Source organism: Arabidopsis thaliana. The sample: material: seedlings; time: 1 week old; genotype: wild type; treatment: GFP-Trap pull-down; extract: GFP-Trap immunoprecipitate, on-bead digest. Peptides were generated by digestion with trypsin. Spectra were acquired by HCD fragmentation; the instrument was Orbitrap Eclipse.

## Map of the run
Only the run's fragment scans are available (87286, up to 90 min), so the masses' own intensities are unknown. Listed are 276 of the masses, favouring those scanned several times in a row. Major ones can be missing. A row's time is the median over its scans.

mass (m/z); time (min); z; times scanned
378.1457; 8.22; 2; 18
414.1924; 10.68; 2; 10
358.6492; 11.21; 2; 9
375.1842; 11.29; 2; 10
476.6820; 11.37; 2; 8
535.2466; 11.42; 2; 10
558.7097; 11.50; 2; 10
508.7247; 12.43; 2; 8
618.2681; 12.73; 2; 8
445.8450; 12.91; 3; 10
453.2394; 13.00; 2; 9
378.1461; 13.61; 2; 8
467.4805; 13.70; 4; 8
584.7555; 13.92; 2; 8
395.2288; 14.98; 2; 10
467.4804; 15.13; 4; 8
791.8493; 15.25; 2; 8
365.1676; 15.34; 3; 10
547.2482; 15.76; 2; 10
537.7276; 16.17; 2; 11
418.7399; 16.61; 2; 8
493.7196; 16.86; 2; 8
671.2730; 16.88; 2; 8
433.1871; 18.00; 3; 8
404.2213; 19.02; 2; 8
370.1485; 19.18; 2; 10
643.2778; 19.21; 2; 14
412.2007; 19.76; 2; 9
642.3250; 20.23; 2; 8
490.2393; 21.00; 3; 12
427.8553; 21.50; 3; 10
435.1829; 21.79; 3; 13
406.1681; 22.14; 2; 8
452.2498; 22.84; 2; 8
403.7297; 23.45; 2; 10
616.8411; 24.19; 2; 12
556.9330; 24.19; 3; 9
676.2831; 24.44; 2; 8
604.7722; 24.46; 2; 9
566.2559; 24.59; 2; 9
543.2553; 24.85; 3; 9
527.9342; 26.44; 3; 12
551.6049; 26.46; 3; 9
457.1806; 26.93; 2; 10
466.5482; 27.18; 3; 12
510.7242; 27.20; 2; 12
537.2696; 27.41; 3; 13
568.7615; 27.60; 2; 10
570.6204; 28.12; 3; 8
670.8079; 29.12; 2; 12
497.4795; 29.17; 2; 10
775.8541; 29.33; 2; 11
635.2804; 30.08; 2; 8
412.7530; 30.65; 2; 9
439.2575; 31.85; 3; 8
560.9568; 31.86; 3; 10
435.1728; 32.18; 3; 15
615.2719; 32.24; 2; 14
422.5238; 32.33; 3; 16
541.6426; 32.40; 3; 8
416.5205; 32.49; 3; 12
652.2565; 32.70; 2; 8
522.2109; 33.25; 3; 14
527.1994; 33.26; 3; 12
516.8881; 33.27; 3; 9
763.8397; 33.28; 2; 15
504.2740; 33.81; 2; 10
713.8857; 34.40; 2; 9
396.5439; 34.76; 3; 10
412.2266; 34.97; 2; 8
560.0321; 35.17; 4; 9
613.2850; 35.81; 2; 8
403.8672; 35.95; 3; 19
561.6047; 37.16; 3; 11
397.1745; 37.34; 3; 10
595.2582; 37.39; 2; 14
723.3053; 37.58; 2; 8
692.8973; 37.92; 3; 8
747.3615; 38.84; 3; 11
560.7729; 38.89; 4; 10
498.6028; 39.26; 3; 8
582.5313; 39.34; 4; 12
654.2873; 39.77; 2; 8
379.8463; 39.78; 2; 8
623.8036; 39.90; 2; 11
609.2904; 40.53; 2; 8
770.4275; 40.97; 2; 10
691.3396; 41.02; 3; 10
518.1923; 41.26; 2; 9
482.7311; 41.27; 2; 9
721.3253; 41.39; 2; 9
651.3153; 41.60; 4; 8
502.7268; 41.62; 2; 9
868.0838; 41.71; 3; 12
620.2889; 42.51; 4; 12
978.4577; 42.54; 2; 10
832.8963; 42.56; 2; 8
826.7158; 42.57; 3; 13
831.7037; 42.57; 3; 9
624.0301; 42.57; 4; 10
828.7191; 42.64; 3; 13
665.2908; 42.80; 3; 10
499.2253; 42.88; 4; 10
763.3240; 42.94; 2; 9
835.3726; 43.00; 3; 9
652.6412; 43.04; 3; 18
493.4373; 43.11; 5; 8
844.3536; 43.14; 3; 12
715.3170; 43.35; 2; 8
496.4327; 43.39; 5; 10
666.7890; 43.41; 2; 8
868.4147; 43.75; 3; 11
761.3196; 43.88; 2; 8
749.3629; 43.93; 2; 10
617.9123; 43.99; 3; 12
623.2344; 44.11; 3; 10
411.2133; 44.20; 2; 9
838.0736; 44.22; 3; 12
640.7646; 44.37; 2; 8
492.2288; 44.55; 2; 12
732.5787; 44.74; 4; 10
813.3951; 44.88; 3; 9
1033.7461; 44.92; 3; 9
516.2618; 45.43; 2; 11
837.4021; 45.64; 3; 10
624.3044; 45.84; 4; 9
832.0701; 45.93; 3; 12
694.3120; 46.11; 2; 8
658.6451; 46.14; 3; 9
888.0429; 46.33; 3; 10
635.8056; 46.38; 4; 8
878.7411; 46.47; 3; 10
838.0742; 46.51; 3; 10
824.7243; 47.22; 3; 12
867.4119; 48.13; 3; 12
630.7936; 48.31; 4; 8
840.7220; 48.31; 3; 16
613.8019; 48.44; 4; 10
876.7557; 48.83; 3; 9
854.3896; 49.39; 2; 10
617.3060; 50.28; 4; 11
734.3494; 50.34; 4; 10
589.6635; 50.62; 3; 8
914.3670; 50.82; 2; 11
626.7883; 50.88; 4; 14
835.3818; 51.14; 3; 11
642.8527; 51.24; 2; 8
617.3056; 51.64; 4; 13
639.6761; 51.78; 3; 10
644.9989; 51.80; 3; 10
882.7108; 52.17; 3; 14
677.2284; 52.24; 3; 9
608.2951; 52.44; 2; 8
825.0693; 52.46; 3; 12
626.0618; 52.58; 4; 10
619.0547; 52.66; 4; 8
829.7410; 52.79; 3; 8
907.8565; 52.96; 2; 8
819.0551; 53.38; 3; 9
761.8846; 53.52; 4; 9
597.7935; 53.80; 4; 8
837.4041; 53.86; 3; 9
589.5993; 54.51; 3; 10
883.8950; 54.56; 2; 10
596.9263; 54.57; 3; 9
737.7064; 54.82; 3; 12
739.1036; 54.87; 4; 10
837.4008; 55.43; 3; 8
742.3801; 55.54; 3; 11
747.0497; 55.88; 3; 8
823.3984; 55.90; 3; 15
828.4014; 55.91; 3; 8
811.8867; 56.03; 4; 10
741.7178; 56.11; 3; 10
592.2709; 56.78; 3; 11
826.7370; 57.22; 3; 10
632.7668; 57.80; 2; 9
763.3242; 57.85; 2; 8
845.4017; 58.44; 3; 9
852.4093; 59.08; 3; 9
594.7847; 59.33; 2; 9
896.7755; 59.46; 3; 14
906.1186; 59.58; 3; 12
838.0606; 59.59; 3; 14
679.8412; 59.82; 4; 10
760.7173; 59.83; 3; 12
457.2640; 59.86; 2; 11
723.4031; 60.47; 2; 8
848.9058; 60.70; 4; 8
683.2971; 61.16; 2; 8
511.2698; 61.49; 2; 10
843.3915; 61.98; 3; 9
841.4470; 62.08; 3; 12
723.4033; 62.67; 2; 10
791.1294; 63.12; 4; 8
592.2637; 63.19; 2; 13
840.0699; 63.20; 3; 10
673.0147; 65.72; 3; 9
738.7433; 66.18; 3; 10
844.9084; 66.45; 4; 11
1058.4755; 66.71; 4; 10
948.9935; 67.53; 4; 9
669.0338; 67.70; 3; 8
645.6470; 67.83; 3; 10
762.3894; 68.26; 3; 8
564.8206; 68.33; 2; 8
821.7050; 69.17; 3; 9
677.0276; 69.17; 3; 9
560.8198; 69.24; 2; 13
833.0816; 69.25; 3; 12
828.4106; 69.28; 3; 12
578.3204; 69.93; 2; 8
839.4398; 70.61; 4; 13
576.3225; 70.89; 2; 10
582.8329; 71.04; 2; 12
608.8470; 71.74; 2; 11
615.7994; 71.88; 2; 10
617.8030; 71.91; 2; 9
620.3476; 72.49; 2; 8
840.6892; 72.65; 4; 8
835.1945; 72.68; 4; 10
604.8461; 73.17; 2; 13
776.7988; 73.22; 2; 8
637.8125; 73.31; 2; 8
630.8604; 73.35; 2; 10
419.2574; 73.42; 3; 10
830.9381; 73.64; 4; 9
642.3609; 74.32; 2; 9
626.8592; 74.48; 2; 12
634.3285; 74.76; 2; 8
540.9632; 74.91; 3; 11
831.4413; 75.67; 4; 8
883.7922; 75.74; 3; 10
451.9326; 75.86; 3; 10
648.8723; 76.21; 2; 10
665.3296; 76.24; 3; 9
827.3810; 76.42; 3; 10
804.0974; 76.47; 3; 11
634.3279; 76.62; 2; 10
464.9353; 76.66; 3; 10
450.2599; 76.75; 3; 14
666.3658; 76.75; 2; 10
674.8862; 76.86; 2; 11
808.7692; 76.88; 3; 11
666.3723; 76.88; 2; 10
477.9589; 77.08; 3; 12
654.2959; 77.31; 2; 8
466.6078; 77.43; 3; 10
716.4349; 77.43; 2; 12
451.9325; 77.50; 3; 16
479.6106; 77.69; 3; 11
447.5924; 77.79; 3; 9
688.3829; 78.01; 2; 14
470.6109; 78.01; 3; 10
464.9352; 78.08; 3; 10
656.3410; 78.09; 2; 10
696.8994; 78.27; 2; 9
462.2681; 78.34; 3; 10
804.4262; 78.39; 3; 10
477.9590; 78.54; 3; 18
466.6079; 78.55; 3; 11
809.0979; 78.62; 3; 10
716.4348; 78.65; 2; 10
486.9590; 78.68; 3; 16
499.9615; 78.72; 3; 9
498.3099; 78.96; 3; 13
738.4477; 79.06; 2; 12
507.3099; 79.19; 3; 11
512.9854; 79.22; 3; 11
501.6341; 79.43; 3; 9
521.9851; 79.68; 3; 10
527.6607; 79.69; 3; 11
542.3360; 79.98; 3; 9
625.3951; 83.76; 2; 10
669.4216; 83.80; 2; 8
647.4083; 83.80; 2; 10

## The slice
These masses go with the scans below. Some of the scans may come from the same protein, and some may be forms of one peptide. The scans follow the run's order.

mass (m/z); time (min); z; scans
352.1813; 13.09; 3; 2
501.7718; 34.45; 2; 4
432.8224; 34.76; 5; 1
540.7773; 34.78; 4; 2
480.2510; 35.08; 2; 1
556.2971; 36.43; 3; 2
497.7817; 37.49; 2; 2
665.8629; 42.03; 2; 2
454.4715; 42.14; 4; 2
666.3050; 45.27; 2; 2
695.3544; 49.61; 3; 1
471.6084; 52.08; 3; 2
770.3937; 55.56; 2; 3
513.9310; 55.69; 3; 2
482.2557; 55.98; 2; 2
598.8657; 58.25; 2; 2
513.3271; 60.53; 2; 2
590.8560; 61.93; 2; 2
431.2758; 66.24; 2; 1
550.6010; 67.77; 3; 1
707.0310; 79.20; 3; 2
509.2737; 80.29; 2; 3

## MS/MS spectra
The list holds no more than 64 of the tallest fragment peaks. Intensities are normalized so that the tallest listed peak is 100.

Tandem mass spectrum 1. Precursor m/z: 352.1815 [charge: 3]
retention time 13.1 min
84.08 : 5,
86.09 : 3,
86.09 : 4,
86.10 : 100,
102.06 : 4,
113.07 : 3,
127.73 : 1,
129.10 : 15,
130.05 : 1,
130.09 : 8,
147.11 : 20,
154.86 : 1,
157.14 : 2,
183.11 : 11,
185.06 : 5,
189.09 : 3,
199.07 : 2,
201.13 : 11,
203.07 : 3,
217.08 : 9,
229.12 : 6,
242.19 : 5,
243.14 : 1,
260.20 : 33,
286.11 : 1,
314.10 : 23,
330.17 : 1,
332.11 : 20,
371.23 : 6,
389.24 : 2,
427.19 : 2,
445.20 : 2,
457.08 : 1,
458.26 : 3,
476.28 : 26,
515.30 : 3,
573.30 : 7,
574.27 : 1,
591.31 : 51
Call: none found

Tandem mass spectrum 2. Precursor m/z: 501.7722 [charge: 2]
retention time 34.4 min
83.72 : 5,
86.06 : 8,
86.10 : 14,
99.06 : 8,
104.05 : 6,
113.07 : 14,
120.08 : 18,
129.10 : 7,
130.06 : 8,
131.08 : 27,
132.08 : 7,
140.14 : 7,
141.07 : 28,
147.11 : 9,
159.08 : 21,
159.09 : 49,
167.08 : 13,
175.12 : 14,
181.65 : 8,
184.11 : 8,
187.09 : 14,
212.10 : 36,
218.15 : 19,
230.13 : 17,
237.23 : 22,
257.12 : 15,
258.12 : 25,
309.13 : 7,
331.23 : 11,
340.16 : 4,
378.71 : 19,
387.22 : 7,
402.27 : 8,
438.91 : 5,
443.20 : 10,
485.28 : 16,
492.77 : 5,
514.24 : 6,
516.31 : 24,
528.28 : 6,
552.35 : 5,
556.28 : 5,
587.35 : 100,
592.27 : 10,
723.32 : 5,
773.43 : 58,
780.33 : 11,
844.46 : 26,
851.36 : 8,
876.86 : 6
Call: GTAWANAIAK, probability 99%
Protein: hypothetical protein (AXX17_At1g17890, A0A178W6J0)
Assignments: {"86.10": "immonium L/I", "129.10": "y1-H2O", "131.08": "a2", "141.07": "b2-H2O", "147.11": "y1", "159.08": "b2", "159.09": "immonium W", "212.10": "b3-H2O", "218.15": "y2", "230.13": "int(AW-CO)", "257.12": "int(ANA)", "258.12": "int(AW)", "331.23": "y3", "378.71": "y7-NH3^2", "387.22": "y7^2", "402.27": "y4", "443.20": "int(AWAN)", "492.77": "precursor-H2O^2", "516.31": "y5", "587.35": "y6", "773.43": "y7", "844.46": "y8"}

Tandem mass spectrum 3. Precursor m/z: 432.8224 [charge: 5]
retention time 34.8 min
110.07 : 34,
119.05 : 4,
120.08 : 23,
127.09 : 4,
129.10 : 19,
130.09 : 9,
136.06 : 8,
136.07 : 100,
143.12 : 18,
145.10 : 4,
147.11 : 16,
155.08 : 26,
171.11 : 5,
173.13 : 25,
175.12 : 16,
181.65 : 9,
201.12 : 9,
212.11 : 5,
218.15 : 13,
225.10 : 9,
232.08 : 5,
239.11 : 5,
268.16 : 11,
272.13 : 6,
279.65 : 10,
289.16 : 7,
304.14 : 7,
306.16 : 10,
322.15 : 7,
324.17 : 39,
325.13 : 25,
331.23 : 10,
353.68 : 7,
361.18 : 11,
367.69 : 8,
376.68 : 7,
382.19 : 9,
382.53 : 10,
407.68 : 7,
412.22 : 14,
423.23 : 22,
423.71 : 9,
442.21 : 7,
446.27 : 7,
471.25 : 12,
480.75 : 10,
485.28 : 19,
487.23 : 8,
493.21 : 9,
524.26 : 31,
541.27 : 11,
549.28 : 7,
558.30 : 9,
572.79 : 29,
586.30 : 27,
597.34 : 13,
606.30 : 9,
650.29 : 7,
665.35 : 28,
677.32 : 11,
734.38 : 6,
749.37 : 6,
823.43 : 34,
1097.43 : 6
Call: VSHVYYPGLPSHPEHELAK, probability 99%
Protein: Cystathionine gamma-synthase 1, chloroplastic (CGS1, P55217)
Assignments: {"110.07": "immonium H", "127.09": "int(PG-CO)", "129.10": "y1-H2O", "130.09": "y1-NH3", "136.07": "immonium Y", "143.12": "int(GL-CO)", "147.11": "y1", "155.08": "int(PG)", "171.11": "int(GL)", "201.12": "y2-NH3", "218.15": "y2", "225.10": "int(SH)", "268.16": "int(PGL)", "306.16": "b3-H2O", "322.15": "int(PSH)", "324.17": "b3", "331.23": "y3", "382.19": "y10^3", "382.53": "y10^3+i", "412.22": "y7^2", "423.23": "b4", "423.71": "b7^2", "471.25": "y13^3", "480.75": "y8^2", "487.23": "int(SHVY)", "493.21": "int(PEHE)", "524.26": "y9^2", "558.30": "a5", "572.79": "y10^2", "586.30": "b5", "597.34": "y5", "677.32": "int(PEHELA)", "749.37": "b6", "823.43": "y7"}

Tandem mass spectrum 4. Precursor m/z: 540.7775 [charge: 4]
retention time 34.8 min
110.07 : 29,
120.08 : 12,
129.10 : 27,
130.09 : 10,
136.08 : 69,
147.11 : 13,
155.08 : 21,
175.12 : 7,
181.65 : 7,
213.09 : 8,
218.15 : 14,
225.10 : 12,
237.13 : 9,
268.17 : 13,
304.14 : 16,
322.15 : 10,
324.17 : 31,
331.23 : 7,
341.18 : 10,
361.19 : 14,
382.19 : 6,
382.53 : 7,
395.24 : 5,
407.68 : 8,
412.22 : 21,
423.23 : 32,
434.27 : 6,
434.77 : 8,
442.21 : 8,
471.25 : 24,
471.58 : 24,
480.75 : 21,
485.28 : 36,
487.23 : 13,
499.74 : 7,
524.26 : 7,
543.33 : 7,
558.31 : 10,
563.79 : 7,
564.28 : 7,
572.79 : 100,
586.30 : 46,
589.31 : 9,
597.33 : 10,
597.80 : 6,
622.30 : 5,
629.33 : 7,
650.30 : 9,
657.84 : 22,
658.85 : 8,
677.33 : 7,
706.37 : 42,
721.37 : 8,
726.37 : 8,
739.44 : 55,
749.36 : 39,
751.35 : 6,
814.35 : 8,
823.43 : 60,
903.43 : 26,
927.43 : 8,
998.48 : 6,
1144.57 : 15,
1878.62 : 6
Same neutral mass as scan 3, at another charge and at about the same time. Shared peaks include that scan's y5, y7, y7^2, y8^2, y9^2, y10^2, y10^3 and y13^3.
Call: VSHVYYPGLPSHPEHELAK, probability 99%
Protein: Cystathionine gamma-synthase 1, chloroplastic (CGS1, P55217)
Assignments: {"110.07": "immonium H", "129.10": "y1-H2O", "130.09": "y1-NH3", "136.08": "immonium Y", "147.11": "y1", "155.08": "int(PG)", "218.15": "y2", "225.10": "int(SH)", "237.13": "int(HV)", "268.17": "int(PGL)", "304.14": "int(PSH-H2O)", "322.15": "int(PSH)", "324.17": "b3", "331.23": "y3", "382.19": "y10^3", "382.53": "y10^3+i", "395.24": "a4", "412.22": "y7^2", "423.23": "b4", "471.25": "y13^3", "471.58": "y13^3+i", "480.75": "y8^2", "487.23": "int(SHVY)", "524.26": "y9^2", "563.79": "y10-H2O^2", "572.79": "y10^2", "586.30": "b5", "589.31": "int(PGLPSH)", "597.33": "y5", "629.33": "y11^2", "657.84": "y12^2", "706.37": "y13^2", "721.37": "a6", "726.37": "y6", "749.36": "b6", "823.43": "y7", "903.43": "b8", "998.48": "b18-H2O^2", "1144.57": "y10"}

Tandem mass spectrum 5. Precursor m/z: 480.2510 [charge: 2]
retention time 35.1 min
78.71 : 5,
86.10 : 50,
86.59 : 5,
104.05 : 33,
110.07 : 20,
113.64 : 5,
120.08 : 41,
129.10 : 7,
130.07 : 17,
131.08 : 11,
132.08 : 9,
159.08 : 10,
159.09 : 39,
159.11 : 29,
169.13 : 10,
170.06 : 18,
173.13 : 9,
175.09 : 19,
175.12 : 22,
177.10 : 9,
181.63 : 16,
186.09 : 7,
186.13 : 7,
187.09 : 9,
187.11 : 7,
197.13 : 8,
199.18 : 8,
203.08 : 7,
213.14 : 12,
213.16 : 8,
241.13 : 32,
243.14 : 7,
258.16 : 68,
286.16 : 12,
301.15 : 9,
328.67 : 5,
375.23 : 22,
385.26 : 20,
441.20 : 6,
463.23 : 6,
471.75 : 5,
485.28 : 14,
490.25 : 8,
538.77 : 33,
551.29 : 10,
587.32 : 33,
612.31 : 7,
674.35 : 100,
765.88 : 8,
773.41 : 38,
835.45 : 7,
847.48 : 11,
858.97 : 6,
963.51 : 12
Call: WVSPDSIR, probability 99%
Protein: Uncharacterized protein (At5g24460, A0A654G3Z0)
Assignments: {"86.10": "immonium L/I", "159.09": "immonium W", "159.11": "int(VS-CO)", "175.12": "y1", "187.11": "int(VS)", "258.16": "a2", "286.16": "b2", "328.67": "y6-H2O^2", "375.23": "y3", "587.32": "y5", "674.35": "y6", "773.41": "y7"}

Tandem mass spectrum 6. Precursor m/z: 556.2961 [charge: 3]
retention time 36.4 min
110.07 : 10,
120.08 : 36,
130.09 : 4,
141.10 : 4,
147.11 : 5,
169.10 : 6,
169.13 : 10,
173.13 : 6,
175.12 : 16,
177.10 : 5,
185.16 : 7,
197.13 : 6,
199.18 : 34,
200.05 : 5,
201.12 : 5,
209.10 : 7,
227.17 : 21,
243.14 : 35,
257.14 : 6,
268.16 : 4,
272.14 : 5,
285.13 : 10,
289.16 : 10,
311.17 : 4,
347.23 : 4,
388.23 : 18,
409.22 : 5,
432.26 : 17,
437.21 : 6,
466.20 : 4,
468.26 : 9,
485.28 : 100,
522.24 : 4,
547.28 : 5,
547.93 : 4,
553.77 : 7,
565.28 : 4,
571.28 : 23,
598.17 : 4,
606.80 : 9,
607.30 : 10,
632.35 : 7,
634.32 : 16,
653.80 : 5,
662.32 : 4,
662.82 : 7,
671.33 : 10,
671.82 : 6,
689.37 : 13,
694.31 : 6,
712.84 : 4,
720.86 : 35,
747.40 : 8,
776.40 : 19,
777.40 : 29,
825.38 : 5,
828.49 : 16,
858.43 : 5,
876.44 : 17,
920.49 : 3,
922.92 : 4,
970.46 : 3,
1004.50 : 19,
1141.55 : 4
Call: ILVEAHQELSDGSIR, probability 99%
Protein: Uncharacterized protein (At5g24460, A0A654G3Z0)
Assignments: {"110.07": "immonium H", "175.12": "y1", "199.18": "a2", "227.17": "b2", "432.26": "y4", "437.21": "int(VEAH)", "466.20": "int(EAHQ)", "547.28": "y5", "571.28": "y10^2", "606.80": "y11^2", "607.30": "y11^2+i", "634.32": "y6", "662.32": "y12-H2O^2", "662.82": "y12-NH3^2", "671.33": "y12^2", "720.86": "y13^2", "747.40": "y7", "777.40": "y14^2", "858.43": "y8-H2O", "876.44": "y8", "920.49": "b8", "1004.50": "y9", "1141.55": "y10"}

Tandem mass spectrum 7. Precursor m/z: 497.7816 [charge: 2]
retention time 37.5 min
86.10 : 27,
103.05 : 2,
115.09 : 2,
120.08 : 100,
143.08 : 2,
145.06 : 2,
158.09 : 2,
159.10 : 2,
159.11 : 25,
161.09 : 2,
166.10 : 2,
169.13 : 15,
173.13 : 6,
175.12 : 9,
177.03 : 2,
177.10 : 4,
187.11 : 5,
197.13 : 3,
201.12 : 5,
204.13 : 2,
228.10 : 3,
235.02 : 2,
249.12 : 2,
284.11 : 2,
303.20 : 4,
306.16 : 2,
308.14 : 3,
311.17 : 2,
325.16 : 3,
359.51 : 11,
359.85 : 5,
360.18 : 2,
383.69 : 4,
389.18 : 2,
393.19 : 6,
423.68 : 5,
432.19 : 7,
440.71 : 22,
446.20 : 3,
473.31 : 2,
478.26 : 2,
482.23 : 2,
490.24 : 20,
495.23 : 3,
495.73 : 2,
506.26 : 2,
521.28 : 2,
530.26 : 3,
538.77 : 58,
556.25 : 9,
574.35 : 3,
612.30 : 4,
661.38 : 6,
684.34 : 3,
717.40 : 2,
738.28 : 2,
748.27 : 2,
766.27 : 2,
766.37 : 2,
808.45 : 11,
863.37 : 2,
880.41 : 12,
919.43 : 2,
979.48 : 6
Call: SVFSTAVVGK, probability 99%
Protein: thiohydroximate-O-sulfate sulfate/sulfur-lyase (nitrile-forming) (AT9943_LOCUS10409, A0A7G2EIY8)
Assignments: {"120.08": "immonium F", "159.11": "a2", "187.11": "b2", "204.13": "y2", "303.20": "y3", "473.31": "y5", "574.35": "y6", "661.38": "y7", "808.45": "y8"}

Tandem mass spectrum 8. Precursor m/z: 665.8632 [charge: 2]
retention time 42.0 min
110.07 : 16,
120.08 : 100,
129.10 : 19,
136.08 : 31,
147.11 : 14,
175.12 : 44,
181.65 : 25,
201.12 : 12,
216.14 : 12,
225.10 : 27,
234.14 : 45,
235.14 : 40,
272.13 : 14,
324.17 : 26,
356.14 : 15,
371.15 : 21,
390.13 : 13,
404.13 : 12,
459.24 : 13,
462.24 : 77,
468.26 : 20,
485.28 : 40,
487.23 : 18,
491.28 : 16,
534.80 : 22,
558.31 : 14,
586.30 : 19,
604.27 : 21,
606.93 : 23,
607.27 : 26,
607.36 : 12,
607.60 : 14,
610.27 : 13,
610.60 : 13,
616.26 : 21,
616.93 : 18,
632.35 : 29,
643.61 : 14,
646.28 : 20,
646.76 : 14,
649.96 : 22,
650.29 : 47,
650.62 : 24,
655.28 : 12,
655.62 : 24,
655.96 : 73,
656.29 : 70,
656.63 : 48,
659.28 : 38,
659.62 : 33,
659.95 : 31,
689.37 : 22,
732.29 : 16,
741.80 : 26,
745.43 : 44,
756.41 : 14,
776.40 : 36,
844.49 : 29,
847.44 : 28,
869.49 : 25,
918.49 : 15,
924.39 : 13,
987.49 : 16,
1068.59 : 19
Call: YVSHVLGLPMSK, probability 99%
Protein: Xanthine dehydrogenase 1 (XDH1, Q8GUQ8) (or a close relative)
Assignments: {"110.07": "immonium H", "129.10": "y1-H2O", "136.08": "immonium Y", "147.11": "y1", "216.14": "y2-H2O", "234.14": "y2", "235.14": "a2", "324.17": "int(VSH)", "459.24": "a4", "462.24": "y4", "487.23": "b4", "491.28": "y9^2", "534.80": "y10^2", "558.31": "a5", "586.30": "b5", "632.35": "y6", "745.43": "y7", "756.41": "b7", "844.49": "y8", "869.49": "b8", "1068.59": "y10"}

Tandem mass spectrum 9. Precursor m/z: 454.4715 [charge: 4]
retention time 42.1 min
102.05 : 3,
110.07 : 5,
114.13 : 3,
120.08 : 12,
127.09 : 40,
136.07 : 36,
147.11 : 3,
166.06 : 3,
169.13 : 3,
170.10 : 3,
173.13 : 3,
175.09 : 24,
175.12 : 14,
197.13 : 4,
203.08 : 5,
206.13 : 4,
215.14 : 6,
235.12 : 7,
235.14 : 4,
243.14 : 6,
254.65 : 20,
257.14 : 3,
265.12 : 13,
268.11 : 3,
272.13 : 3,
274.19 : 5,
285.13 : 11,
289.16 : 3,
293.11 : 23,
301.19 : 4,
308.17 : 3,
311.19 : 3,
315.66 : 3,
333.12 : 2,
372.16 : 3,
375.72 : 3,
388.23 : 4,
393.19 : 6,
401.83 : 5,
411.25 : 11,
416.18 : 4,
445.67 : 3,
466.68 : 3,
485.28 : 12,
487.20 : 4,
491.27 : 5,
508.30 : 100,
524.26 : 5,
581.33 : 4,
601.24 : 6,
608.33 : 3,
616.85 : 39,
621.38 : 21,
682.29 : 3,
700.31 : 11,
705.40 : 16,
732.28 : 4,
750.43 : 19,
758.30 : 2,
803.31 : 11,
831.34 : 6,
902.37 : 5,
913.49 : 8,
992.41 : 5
Call: AMFHSDNVYEIPHVR, probability 99%
Protein: Xanthine dehydrogenase 1 (XDH1, Q8GUQ8) (or a close relative)
Assignments: {"102.05": "immonium E", "110.07": "immonium H", "120.08": "immonium F", "136.07": "immonium Y", "175.09": "a2", "175.12": "y1", "203.08": "b2", "206.13": "y3^2", "235.12": "int(PH)", "254.65": "y4^2", "265.12": "int(YE-CO)", "274.19": "y2", "285.13": "int(FH)", "293.11": "int(YE)", "311.19": "y5^2", "372.16": "int(FHS)", "375.72": "y6^2", "411.25": "y3", "416.18": "int(MFH)", "491.27": "y4-NH3", "508.30": "y4", "621.38": "y5", "750.43": "y6", "803.31": "b7", "902.37": "b8", "913.49": "y7"}

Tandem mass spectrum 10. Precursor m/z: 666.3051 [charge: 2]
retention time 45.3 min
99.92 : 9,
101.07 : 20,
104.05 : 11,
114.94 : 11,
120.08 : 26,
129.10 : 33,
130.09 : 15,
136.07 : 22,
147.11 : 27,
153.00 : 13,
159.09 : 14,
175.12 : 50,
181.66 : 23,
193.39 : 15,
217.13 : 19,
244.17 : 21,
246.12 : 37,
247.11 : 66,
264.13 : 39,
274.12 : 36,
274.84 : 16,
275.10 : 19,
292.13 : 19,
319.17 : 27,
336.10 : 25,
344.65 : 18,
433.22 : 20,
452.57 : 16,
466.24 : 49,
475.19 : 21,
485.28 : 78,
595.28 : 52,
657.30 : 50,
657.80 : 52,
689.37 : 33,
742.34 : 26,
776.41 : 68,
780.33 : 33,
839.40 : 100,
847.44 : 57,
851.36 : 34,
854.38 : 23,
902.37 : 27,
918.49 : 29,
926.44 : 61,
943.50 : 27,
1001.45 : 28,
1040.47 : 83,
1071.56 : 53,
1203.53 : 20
Call: QYNSPFEFSGR, probability 99%
Protein: hypothetical protein (AXX17_At1g17890, A0A178W6J0)
Assignments: {"101.07": "a1", "120.08": "immonium F", "136.07": "immonium Y", "175.12": "y1", "264.13": "a2", "274.12": "b2-H2O", "275.10": "b2-NH3", "292.13": "b2", "319.17": "y3", "466.24": "y4", "475.19": "b4-H2O", "595.28": "y5", "657.30": "precursor-H2O^2", "657.80": "precursor-NH3^2", "742.34": "y6", "839.40": "y7", "926.44": "y8", "1040.47": "y9", "1203.53": "y10"}

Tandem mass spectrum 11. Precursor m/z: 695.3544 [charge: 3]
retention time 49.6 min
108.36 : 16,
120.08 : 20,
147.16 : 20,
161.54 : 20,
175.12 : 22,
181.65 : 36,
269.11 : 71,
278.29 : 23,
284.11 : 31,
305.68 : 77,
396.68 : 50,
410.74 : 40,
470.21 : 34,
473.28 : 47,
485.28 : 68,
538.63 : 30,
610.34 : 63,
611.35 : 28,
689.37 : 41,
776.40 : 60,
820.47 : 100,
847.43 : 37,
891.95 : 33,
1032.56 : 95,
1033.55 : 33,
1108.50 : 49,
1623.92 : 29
Call: MHTLGHDFIPDPIHAGGLR, probability 90%
Protein: tryptophan synthase (AXX17_At5g35860, A0A178UFQ0)
Assignments: {"120.08": "immonium F", "175.12": "y1", "269.11": "b2", "305.68": "y6^2", "396.68": "b7^2", "410.74": "y8^2", "470.21": "b8^2", "473.28": "y5", "610.34": "y6", "820.47": "y8", "1032.56": "y10"}

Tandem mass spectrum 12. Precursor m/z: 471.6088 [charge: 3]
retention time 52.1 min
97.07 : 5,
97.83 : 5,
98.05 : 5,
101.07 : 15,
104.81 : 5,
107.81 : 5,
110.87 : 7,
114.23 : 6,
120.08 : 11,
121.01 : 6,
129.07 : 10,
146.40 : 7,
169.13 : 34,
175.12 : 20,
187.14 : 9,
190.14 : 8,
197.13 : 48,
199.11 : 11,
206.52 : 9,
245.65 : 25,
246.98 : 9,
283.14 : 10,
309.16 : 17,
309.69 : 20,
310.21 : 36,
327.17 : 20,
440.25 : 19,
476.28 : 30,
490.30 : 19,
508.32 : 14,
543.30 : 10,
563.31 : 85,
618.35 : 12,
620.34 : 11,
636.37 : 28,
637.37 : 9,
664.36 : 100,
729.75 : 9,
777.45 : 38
Call: PVLPTQLTSSTLR, probability 99%
Protein: Acyl-coenzyme A oxidase 3, peroxisomal (ACX3, P0CZ23) (or a close relative)
Assignments: {"101.07": "immonium Q", "169.13": "a2", "175.12": "y1", "197.13": "b2", "199.11": "int(PT)", "309.16": "int(PTQ-H2O)", "310.21": "b3", "327.17": "int(PTQ)", "440.25": "int(LPTQ)", "476.28": "y4", "490.30": "b5-H2O", "508.32": "b5", "543.30": "y10-H2O^2", "563.31": "y5", "618.35": "b6-H2O", "636.37": "b6", "664.36": "y6", "777.45": "y7"}

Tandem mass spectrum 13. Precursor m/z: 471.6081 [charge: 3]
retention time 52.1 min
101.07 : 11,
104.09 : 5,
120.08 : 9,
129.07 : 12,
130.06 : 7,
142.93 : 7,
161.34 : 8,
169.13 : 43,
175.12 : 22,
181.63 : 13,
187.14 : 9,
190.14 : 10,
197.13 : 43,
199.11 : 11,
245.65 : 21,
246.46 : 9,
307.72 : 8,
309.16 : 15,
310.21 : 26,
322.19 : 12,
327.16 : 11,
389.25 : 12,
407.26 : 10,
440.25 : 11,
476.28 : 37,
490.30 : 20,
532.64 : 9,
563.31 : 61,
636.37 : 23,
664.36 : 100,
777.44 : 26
Same precursor as scan 12 and at about the same time. Shared peaks include scan 12's b2, b3, b6, y1, y4, y5, y6 and y7.
Call: PVLPTQLTSSTLR, probability 99%
Protein: Acyl-coenzyme A oxidase 3, peroxisomal (ACX3, P0CZ23) (or a close relative)
Assignments: {"101.07": "immonium Q", "169.13": "a2", "175.12": "y1", "197.13": "b2", "199.11": "int(PT)", "309.16": "int(PTQ-H2O)", "310.21": "b3", "327.16": "int(PTQ)", "389.25": "y3", "407.26": "b4", "476.28": "y4", "490.30": "b5-H2O", "563.31": "y5", "636.37": "b6", "664.36": "y6", "777.44": "y7"}

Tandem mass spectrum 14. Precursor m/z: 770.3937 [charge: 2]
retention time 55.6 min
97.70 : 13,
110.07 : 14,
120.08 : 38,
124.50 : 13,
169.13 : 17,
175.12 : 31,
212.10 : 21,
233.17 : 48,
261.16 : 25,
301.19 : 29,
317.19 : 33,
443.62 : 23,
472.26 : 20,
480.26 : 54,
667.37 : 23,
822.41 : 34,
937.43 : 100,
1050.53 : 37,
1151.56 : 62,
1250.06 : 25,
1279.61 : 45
Call: LFQTIDNLDYAAR, probability 99%
Protein: Oxygen-evolving enhancer protein 3-2, chloroplastic (PSBQ2, Q41932)
Assignments: {"120.08": "immonium F", "175.12": "y1", "233.17": "a2", "261.16": "b2", "317.19": "y3", "472.26": "b4-H2O", "480.26": "y4", "822.41": "y7", "937.43": "y8", "1050.53": "y9", "1151.56": "y10", "1279.61": "y11"}

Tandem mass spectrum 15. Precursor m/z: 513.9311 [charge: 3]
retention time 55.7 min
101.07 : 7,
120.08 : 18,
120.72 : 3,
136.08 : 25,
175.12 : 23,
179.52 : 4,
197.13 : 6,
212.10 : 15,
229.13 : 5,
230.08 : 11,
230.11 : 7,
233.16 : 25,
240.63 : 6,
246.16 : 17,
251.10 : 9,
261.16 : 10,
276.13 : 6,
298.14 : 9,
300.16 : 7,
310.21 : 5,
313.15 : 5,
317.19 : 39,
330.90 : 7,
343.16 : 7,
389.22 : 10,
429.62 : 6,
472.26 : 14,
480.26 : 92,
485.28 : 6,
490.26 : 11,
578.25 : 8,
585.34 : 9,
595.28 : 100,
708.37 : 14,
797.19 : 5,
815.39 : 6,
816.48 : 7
The same neutral mass as scan 14, at another charge and at about the same time. The peaks in common include scan 14's b2, y1, y3 and y4.
Call: LFQTIDNLDYAAR, probability 99%
Protein: Oxygen-evolving enhancer protein 3-2, chloroplastic (PSBQ2, Q41932)
Assignments: {"101.07": "immonium Q", "120.08": "immonium F", "136.08": "immonium Y", "175.12": "y1", "212.10": "int(QT-H2O)", "229.13": "y2-NH3", "230.08": "int(DN)", "230.11": "int(QT)", "233.16": "a2", "240.63": "y4^2", "246.16": "y2", "261.16": "b2", "276.13": "int(FQ)", "298.14": "y5^2", "300.16": "y3-NH3", "317.19": "y3", "343.16": "int(IDN)", "389.22": "b3", "472.26": "b4-H2O", "480.26": "y4", "490.26": "b4", "578.25": "y5-NH3", "585.34": "b5-H2O", "595.28": "y5", "708.37": "y6", "815.39": "b7-NH3"}

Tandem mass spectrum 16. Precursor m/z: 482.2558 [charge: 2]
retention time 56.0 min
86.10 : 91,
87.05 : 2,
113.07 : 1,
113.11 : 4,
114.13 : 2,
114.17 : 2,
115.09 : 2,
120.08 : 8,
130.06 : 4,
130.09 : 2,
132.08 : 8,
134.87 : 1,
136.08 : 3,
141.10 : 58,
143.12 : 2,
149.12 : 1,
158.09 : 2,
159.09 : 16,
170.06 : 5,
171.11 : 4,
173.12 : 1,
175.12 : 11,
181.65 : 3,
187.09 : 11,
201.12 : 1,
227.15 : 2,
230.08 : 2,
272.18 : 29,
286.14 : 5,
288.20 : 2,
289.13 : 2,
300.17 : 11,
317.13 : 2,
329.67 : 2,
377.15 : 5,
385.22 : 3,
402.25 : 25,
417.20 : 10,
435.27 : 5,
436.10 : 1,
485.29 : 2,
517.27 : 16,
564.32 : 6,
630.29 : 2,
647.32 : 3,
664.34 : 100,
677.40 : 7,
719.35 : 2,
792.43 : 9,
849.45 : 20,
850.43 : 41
Call: IWFDNLR, probability 99%
Protein: Acyl-coenzyme A oxidase 3, peroxisomal (ACX3, P0CZ23) (or a close relative)
Assignments: {"86.10": "immonium L/I", "87.05": "immonium N", "120.08": "immonium F", "158.09": "y1-NH3", "159.09": "immonium W", "175.12": "y1", "230.08": "int(DN)", "272.18": "a2", "288.20": "y2", "300.17": "b2", "377.15": "int(FDN)", "385.22": "y3-NH3", "402.25": "y3", "417.20": "y6-NH3^2", "517.27": "y4", "647.32": "y5-NH3", "664.34": "y5", "850.43": "y6"}
Likely also present: IGDLELFR, charge 2, m/z 481.77; its peaks: b2 171.11, b3 286.14, y3 435.27, y4 564.32, y5 677.40, y6 792.43, y7 849.45

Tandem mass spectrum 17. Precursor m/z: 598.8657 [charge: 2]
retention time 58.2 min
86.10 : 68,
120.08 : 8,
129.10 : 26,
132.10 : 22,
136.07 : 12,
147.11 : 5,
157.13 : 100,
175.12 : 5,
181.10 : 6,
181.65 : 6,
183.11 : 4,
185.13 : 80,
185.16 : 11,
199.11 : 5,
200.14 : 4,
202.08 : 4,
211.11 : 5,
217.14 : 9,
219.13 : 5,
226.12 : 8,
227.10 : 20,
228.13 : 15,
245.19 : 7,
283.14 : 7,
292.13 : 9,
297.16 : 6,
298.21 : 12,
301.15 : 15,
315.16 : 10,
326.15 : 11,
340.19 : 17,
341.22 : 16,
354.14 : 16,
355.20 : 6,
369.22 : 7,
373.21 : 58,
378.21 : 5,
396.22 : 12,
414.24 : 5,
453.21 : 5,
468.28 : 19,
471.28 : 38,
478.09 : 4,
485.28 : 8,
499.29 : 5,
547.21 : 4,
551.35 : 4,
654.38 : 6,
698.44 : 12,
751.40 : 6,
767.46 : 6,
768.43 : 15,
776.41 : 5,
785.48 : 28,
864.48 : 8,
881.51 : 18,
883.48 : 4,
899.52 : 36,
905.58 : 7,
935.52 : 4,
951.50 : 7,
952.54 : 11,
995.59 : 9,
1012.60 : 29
Call: AILNSVKPELL, probability 99%
Protein: ATP synthase subunit alpha, mitochondrial (ATPA, P92549)
Assignments: {"86.10": "immonium L/I", "132.10": "y1", "157.13": "a2", "185.13": "b2", "199.11": "int(PE-CO)", "200.14": "int(LN-CO)", "202.08": "int(NS)", "227.10": "int(PE)", "228.13": "int(LN)", "245.19": "y2", "283.14": "int(NSV-H2O)", "297.16": "int(LNS-H2O)", "298.21": "b3", "301.15": "int(NSV)", "315.16": "int(LNS)", "340.19": "int(PEL)", "341.22": "int(ILN)", "355.20": "int(KPE)", "414.24": "int(LNSV)", "468.28": "int(KPEL)", "471.28": "y4", "499.29": "b5", "698.44": "y6", "767.46": "y7-H2O", "785.48": "y7", "881.51": "y8-H2O", "899.52": "y8", "935.52": "b9-NH3", "952.54": "b9", "1012.60": "y9"}

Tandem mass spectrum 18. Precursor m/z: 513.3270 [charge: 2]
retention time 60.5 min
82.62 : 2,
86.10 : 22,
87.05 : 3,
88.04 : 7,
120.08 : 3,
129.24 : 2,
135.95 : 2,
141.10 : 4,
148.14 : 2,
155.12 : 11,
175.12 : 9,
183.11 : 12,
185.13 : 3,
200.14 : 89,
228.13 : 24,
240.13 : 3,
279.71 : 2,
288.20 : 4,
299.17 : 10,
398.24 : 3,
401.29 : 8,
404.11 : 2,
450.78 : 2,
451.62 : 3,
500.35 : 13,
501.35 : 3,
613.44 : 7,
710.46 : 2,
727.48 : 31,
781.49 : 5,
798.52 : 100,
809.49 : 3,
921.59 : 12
Call: NIANLVLLR, probability 99%
Protein: Uncharacterized protein AT4g09520 (At4g09520, Q9M0P1)
Assignments: {"86.10": "immonium L/I", "87.05": "a1", "175.12": "y1", "185.13": "int(IA)", "200.14": "a2", "228.13": "b2", "288.20": "y2", "299.17": "b3", "398.24": "int(ANLV)", "401.29": "y3", "500.35": "y4", "613.44": "y5", "710.46": "y6-NH3", "727.48": "y6", "781.49": "y7-NH3", "798.52": "y7"}

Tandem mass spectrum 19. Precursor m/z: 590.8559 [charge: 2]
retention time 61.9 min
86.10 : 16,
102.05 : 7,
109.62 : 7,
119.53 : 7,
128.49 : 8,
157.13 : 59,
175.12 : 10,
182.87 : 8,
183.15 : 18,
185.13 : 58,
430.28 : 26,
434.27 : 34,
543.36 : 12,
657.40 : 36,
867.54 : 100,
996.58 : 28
Call: ALEPINLLAAR, probability 99%
Protein: F27F5.22 (Q9MAJ5)
Assignments: {"86.10": "immonium L/I", "102.05": "immonium E", "157.13": "a2", "175.12": "y1", "185.13": "b2", "430.28": "y4", "434.27": "y8^2", "543.36": "y5", "657.40": "y6", "867.54": "y8", "996.58": "y9"}

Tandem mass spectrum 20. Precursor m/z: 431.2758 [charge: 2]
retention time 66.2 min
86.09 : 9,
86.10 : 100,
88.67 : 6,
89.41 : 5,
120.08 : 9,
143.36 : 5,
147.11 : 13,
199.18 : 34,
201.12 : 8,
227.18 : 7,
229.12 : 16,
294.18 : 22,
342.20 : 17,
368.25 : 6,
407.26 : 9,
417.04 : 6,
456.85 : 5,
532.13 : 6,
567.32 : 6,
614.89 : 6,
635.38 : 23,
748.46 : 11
Call: LLDILFK, probability 50%; else ILDIIFK, probability 50%
Protein: Putative callose synthase 8 (CALS8, Q9LUD7)
Assignments, assuming the first: {"86.10": "immonium L/I", "120.08": "immonium F", "147.11": "y1", "199.18": "a2", "201.12": "int(LD-CO)", "227.18": "b2", "229.12": "int(LD)", "294.18": "y2", "342.20": "b3", "407.26": "y3", "635.38": "y5", "748.46": "y6"}

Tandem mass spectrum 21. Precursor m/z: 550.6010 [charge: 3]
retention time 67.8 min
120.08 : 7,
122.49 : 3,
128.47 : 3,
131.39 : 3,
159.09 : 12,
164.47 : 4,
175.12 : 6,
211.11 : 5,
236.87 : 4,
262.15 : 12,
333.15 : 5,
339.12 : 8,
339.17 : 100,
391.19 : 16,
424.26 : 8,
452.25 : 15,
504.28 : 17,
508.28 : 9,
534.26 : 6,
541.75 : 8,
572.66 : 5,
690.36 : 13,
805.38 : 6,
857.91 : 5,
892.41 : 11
Call: FANPQSLSDWLESR, probability 99%
Protein: Uncharacterized protein (At5g24460, A0A654G3Z0)
Assignments: {"120.08": "immonium F", "159.09": "immonium W", "175.12": "y1", "262.15": "y2", "333.15": "b3", "391.19": "y3", "504.28": "y4", "690.36": "y5", "805.38": "y6", "892.41": "y7"}

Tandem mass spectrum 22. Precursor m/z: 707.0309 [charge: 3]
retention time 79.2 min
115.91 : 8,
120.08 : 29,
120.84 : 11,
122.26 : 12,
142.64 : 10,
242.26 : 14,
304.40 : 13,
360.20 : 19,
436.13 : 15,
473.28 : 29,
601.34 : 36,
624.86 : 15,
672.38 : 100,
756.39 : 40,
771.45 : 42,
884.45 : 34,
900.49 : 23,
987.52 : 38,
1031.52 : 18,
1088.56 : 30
Call: ERDLLEQFTSEVAQLQGR, probability 99%
Protein: Acyl-coenzyme A oxidase 3, peroxisomal (ACX3, P0CZ23)
Assignments: {"120.08": "immonium F", "360.20": "y3", "473.28": "y4", "601.34": "y5", "672.38": "y6", "756.39": "b6", "771.45": "y7", "884.45": "b7", "900.49": "y8", "987.52": "y9", "1031.52": "b8", "1088.56": "y10"}

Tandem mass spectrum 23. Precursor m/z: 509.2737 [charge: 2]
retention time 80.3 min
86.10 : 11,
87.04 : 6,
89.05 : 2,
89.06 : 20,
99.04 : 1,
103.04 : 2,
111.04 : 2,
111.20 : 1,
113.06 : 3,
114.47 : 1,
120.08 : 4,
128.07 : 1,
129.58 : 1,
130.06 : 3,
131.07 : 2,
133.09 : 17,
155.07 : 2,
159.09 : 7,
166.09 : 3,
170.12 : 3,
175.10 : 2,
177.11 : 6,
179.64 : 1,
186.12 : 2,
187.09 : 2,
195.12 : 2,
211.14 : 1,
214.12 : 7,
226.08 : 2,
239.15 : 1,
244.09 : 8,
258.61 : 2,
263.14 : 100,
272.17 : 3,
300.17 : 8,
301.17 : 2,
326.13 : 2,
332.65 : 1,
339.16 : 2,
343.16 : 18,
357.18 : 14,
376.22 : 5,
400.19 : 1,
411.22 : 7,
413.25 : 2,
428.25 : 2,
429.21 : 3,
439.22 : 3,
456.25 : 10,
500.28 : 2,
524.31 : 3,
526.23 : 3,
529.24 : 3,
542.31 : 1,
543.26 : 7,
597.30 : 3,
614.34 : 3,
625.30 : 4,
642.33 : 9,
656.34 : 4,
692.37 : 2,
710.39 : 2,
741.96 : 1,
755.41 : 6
Call: VNEIWLPF, probability 99%
Protein: hypothetical protein (AXX17_At1g17890, A0A178W6J0)
Assignments: {"86.10": "immonium L/I", "120.08": "immonium F", "159.09": "immonium W", "166.09": "y1", "186.12": "a2", "211.14": "int(LP)", "214.12": "b2", "226.08": "int(NE-H2O)", "244.09": "int(NE)", "263.14": "y2", "272.17": "int(IW-CO)", "300.17": "int(IW)", "326.13": "b3-NH3", "339.16": "int(NEI-H2O)", "343.16": "b3", "357.18": "int(NEI)", "376.22": "y3", "413.25": "int(IWL)", "428.25": "a4", "429.21": "int(EIW)", "439.22": "b4-NH3", "456.25": "b4", "543.26": "int(NEIW)", "625.30": "b5-NH3", "642.33": "b5", "755.41": "b6"}

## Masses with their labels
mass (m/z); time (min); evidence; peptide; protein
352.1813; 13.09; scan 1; unlabelled; -
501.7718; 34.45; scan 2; GTAWANAIAK; hypothetical protein (A0A178W6J0)
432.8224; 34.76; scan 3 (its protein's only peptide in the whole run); VSHVYYPGLPSHPEHELAK; CGS1 (rests on one peptide)
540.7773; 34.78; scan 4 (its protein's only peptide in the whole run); VSHVYYPGLPSHPEHELAK; CGS1 (rests on one peptide)
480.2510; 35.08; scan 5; WVSPDSIR; Uncharacterized protein (A0A654G3Z0)
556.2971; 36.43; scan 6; ILVEAHQELSDGSIR; Uncharacterized protein (A0A654G3Z0)
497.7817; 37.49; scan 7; SVFSTAVVGK; thiohydroximate-O-sulfate sulfate/sulfur-lyase (nitrile-forming) (A0A7G2EIY8)
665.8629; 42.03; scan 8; YVSHVLGLPMSK; XDH1 (or a close relative)
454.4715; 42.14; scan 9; AMFHSDNVYEIPHVR; XDH1 (or a close relative)
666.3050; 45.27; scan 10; QYNSPFEFSGR; hypothetical protein (A0A178W6J0)
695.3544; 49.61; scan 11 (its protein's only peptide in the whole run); MHTLGHDFIPDPIHAGGLR; tryptophan synthase (A0A178UFQ0) (rests on one peptide)
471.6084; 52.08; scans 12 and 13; PVLPTQLTSSTLR; ACX3 (or a close relative)
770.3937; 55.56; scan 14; LFQTIDNLDYAAR; PSBQ2
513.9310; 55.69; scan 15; LFQTIDNLDYAAR; PSBQ2
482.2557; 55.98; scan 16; IWFDNLR; ACX3 (or a close relative)
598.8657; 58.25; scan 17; AILNSVKPELL; ATPA
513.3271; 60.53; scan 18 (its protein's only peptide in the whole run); NIANLVLLR; Uncharacterized protein AT4g09520 (Q9M0P1) (rests on one peptide)
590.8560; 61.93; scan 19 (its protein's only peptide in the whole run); ALEPINLLAAR; F27F5.22 (Q9MAJ5) (rests on one peptide)
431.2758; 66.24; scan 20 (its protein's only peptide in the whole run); LLDILFK (I or L uncertain); CALS8 (rests on one peptide)
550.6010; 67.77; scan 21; FANPQSLSDWLESR; Uncharacterized protein (A0A654G3Z0)
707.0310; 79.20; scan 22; ERDLLEQFTSEVAQLQGR; ACX3
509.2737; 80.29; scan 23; VNEIWLPF; hypothetical protein (A0A178W6J0)

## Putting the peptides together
- Scans 2, 10 and 23: 3 peptides of hypothetical protein (AXX17_At1g17890, A0A178W6J0). These scans cover residues 184-193 and 210-228 of its 232 residues.
- Scans 5, 6 and 21: 3 peptides of Uncharacterized protein (At5g24460, A0A654G3Z0). These scans cover residues 88-101, 157-171 and 292-299 of its 300 residues.
- Scans 8 and 9: 2 peptides of Xanthine dehydrogenase 1 (XDH1, Q8GUQ8). These scans cover residues 804-815 and 910-924 of its 1361 residues. Each could also come from a close relative.
- Scans 12, 13, 16 and 22: 3 peptides of Acyl-coenzyme A oxidase 3, peroxisomal (ACX3, P0CZ23). These scans cover residues 289-295, 509-521 and 534-551 of its 675 residues. 2 of the peptides could also come from a close relative.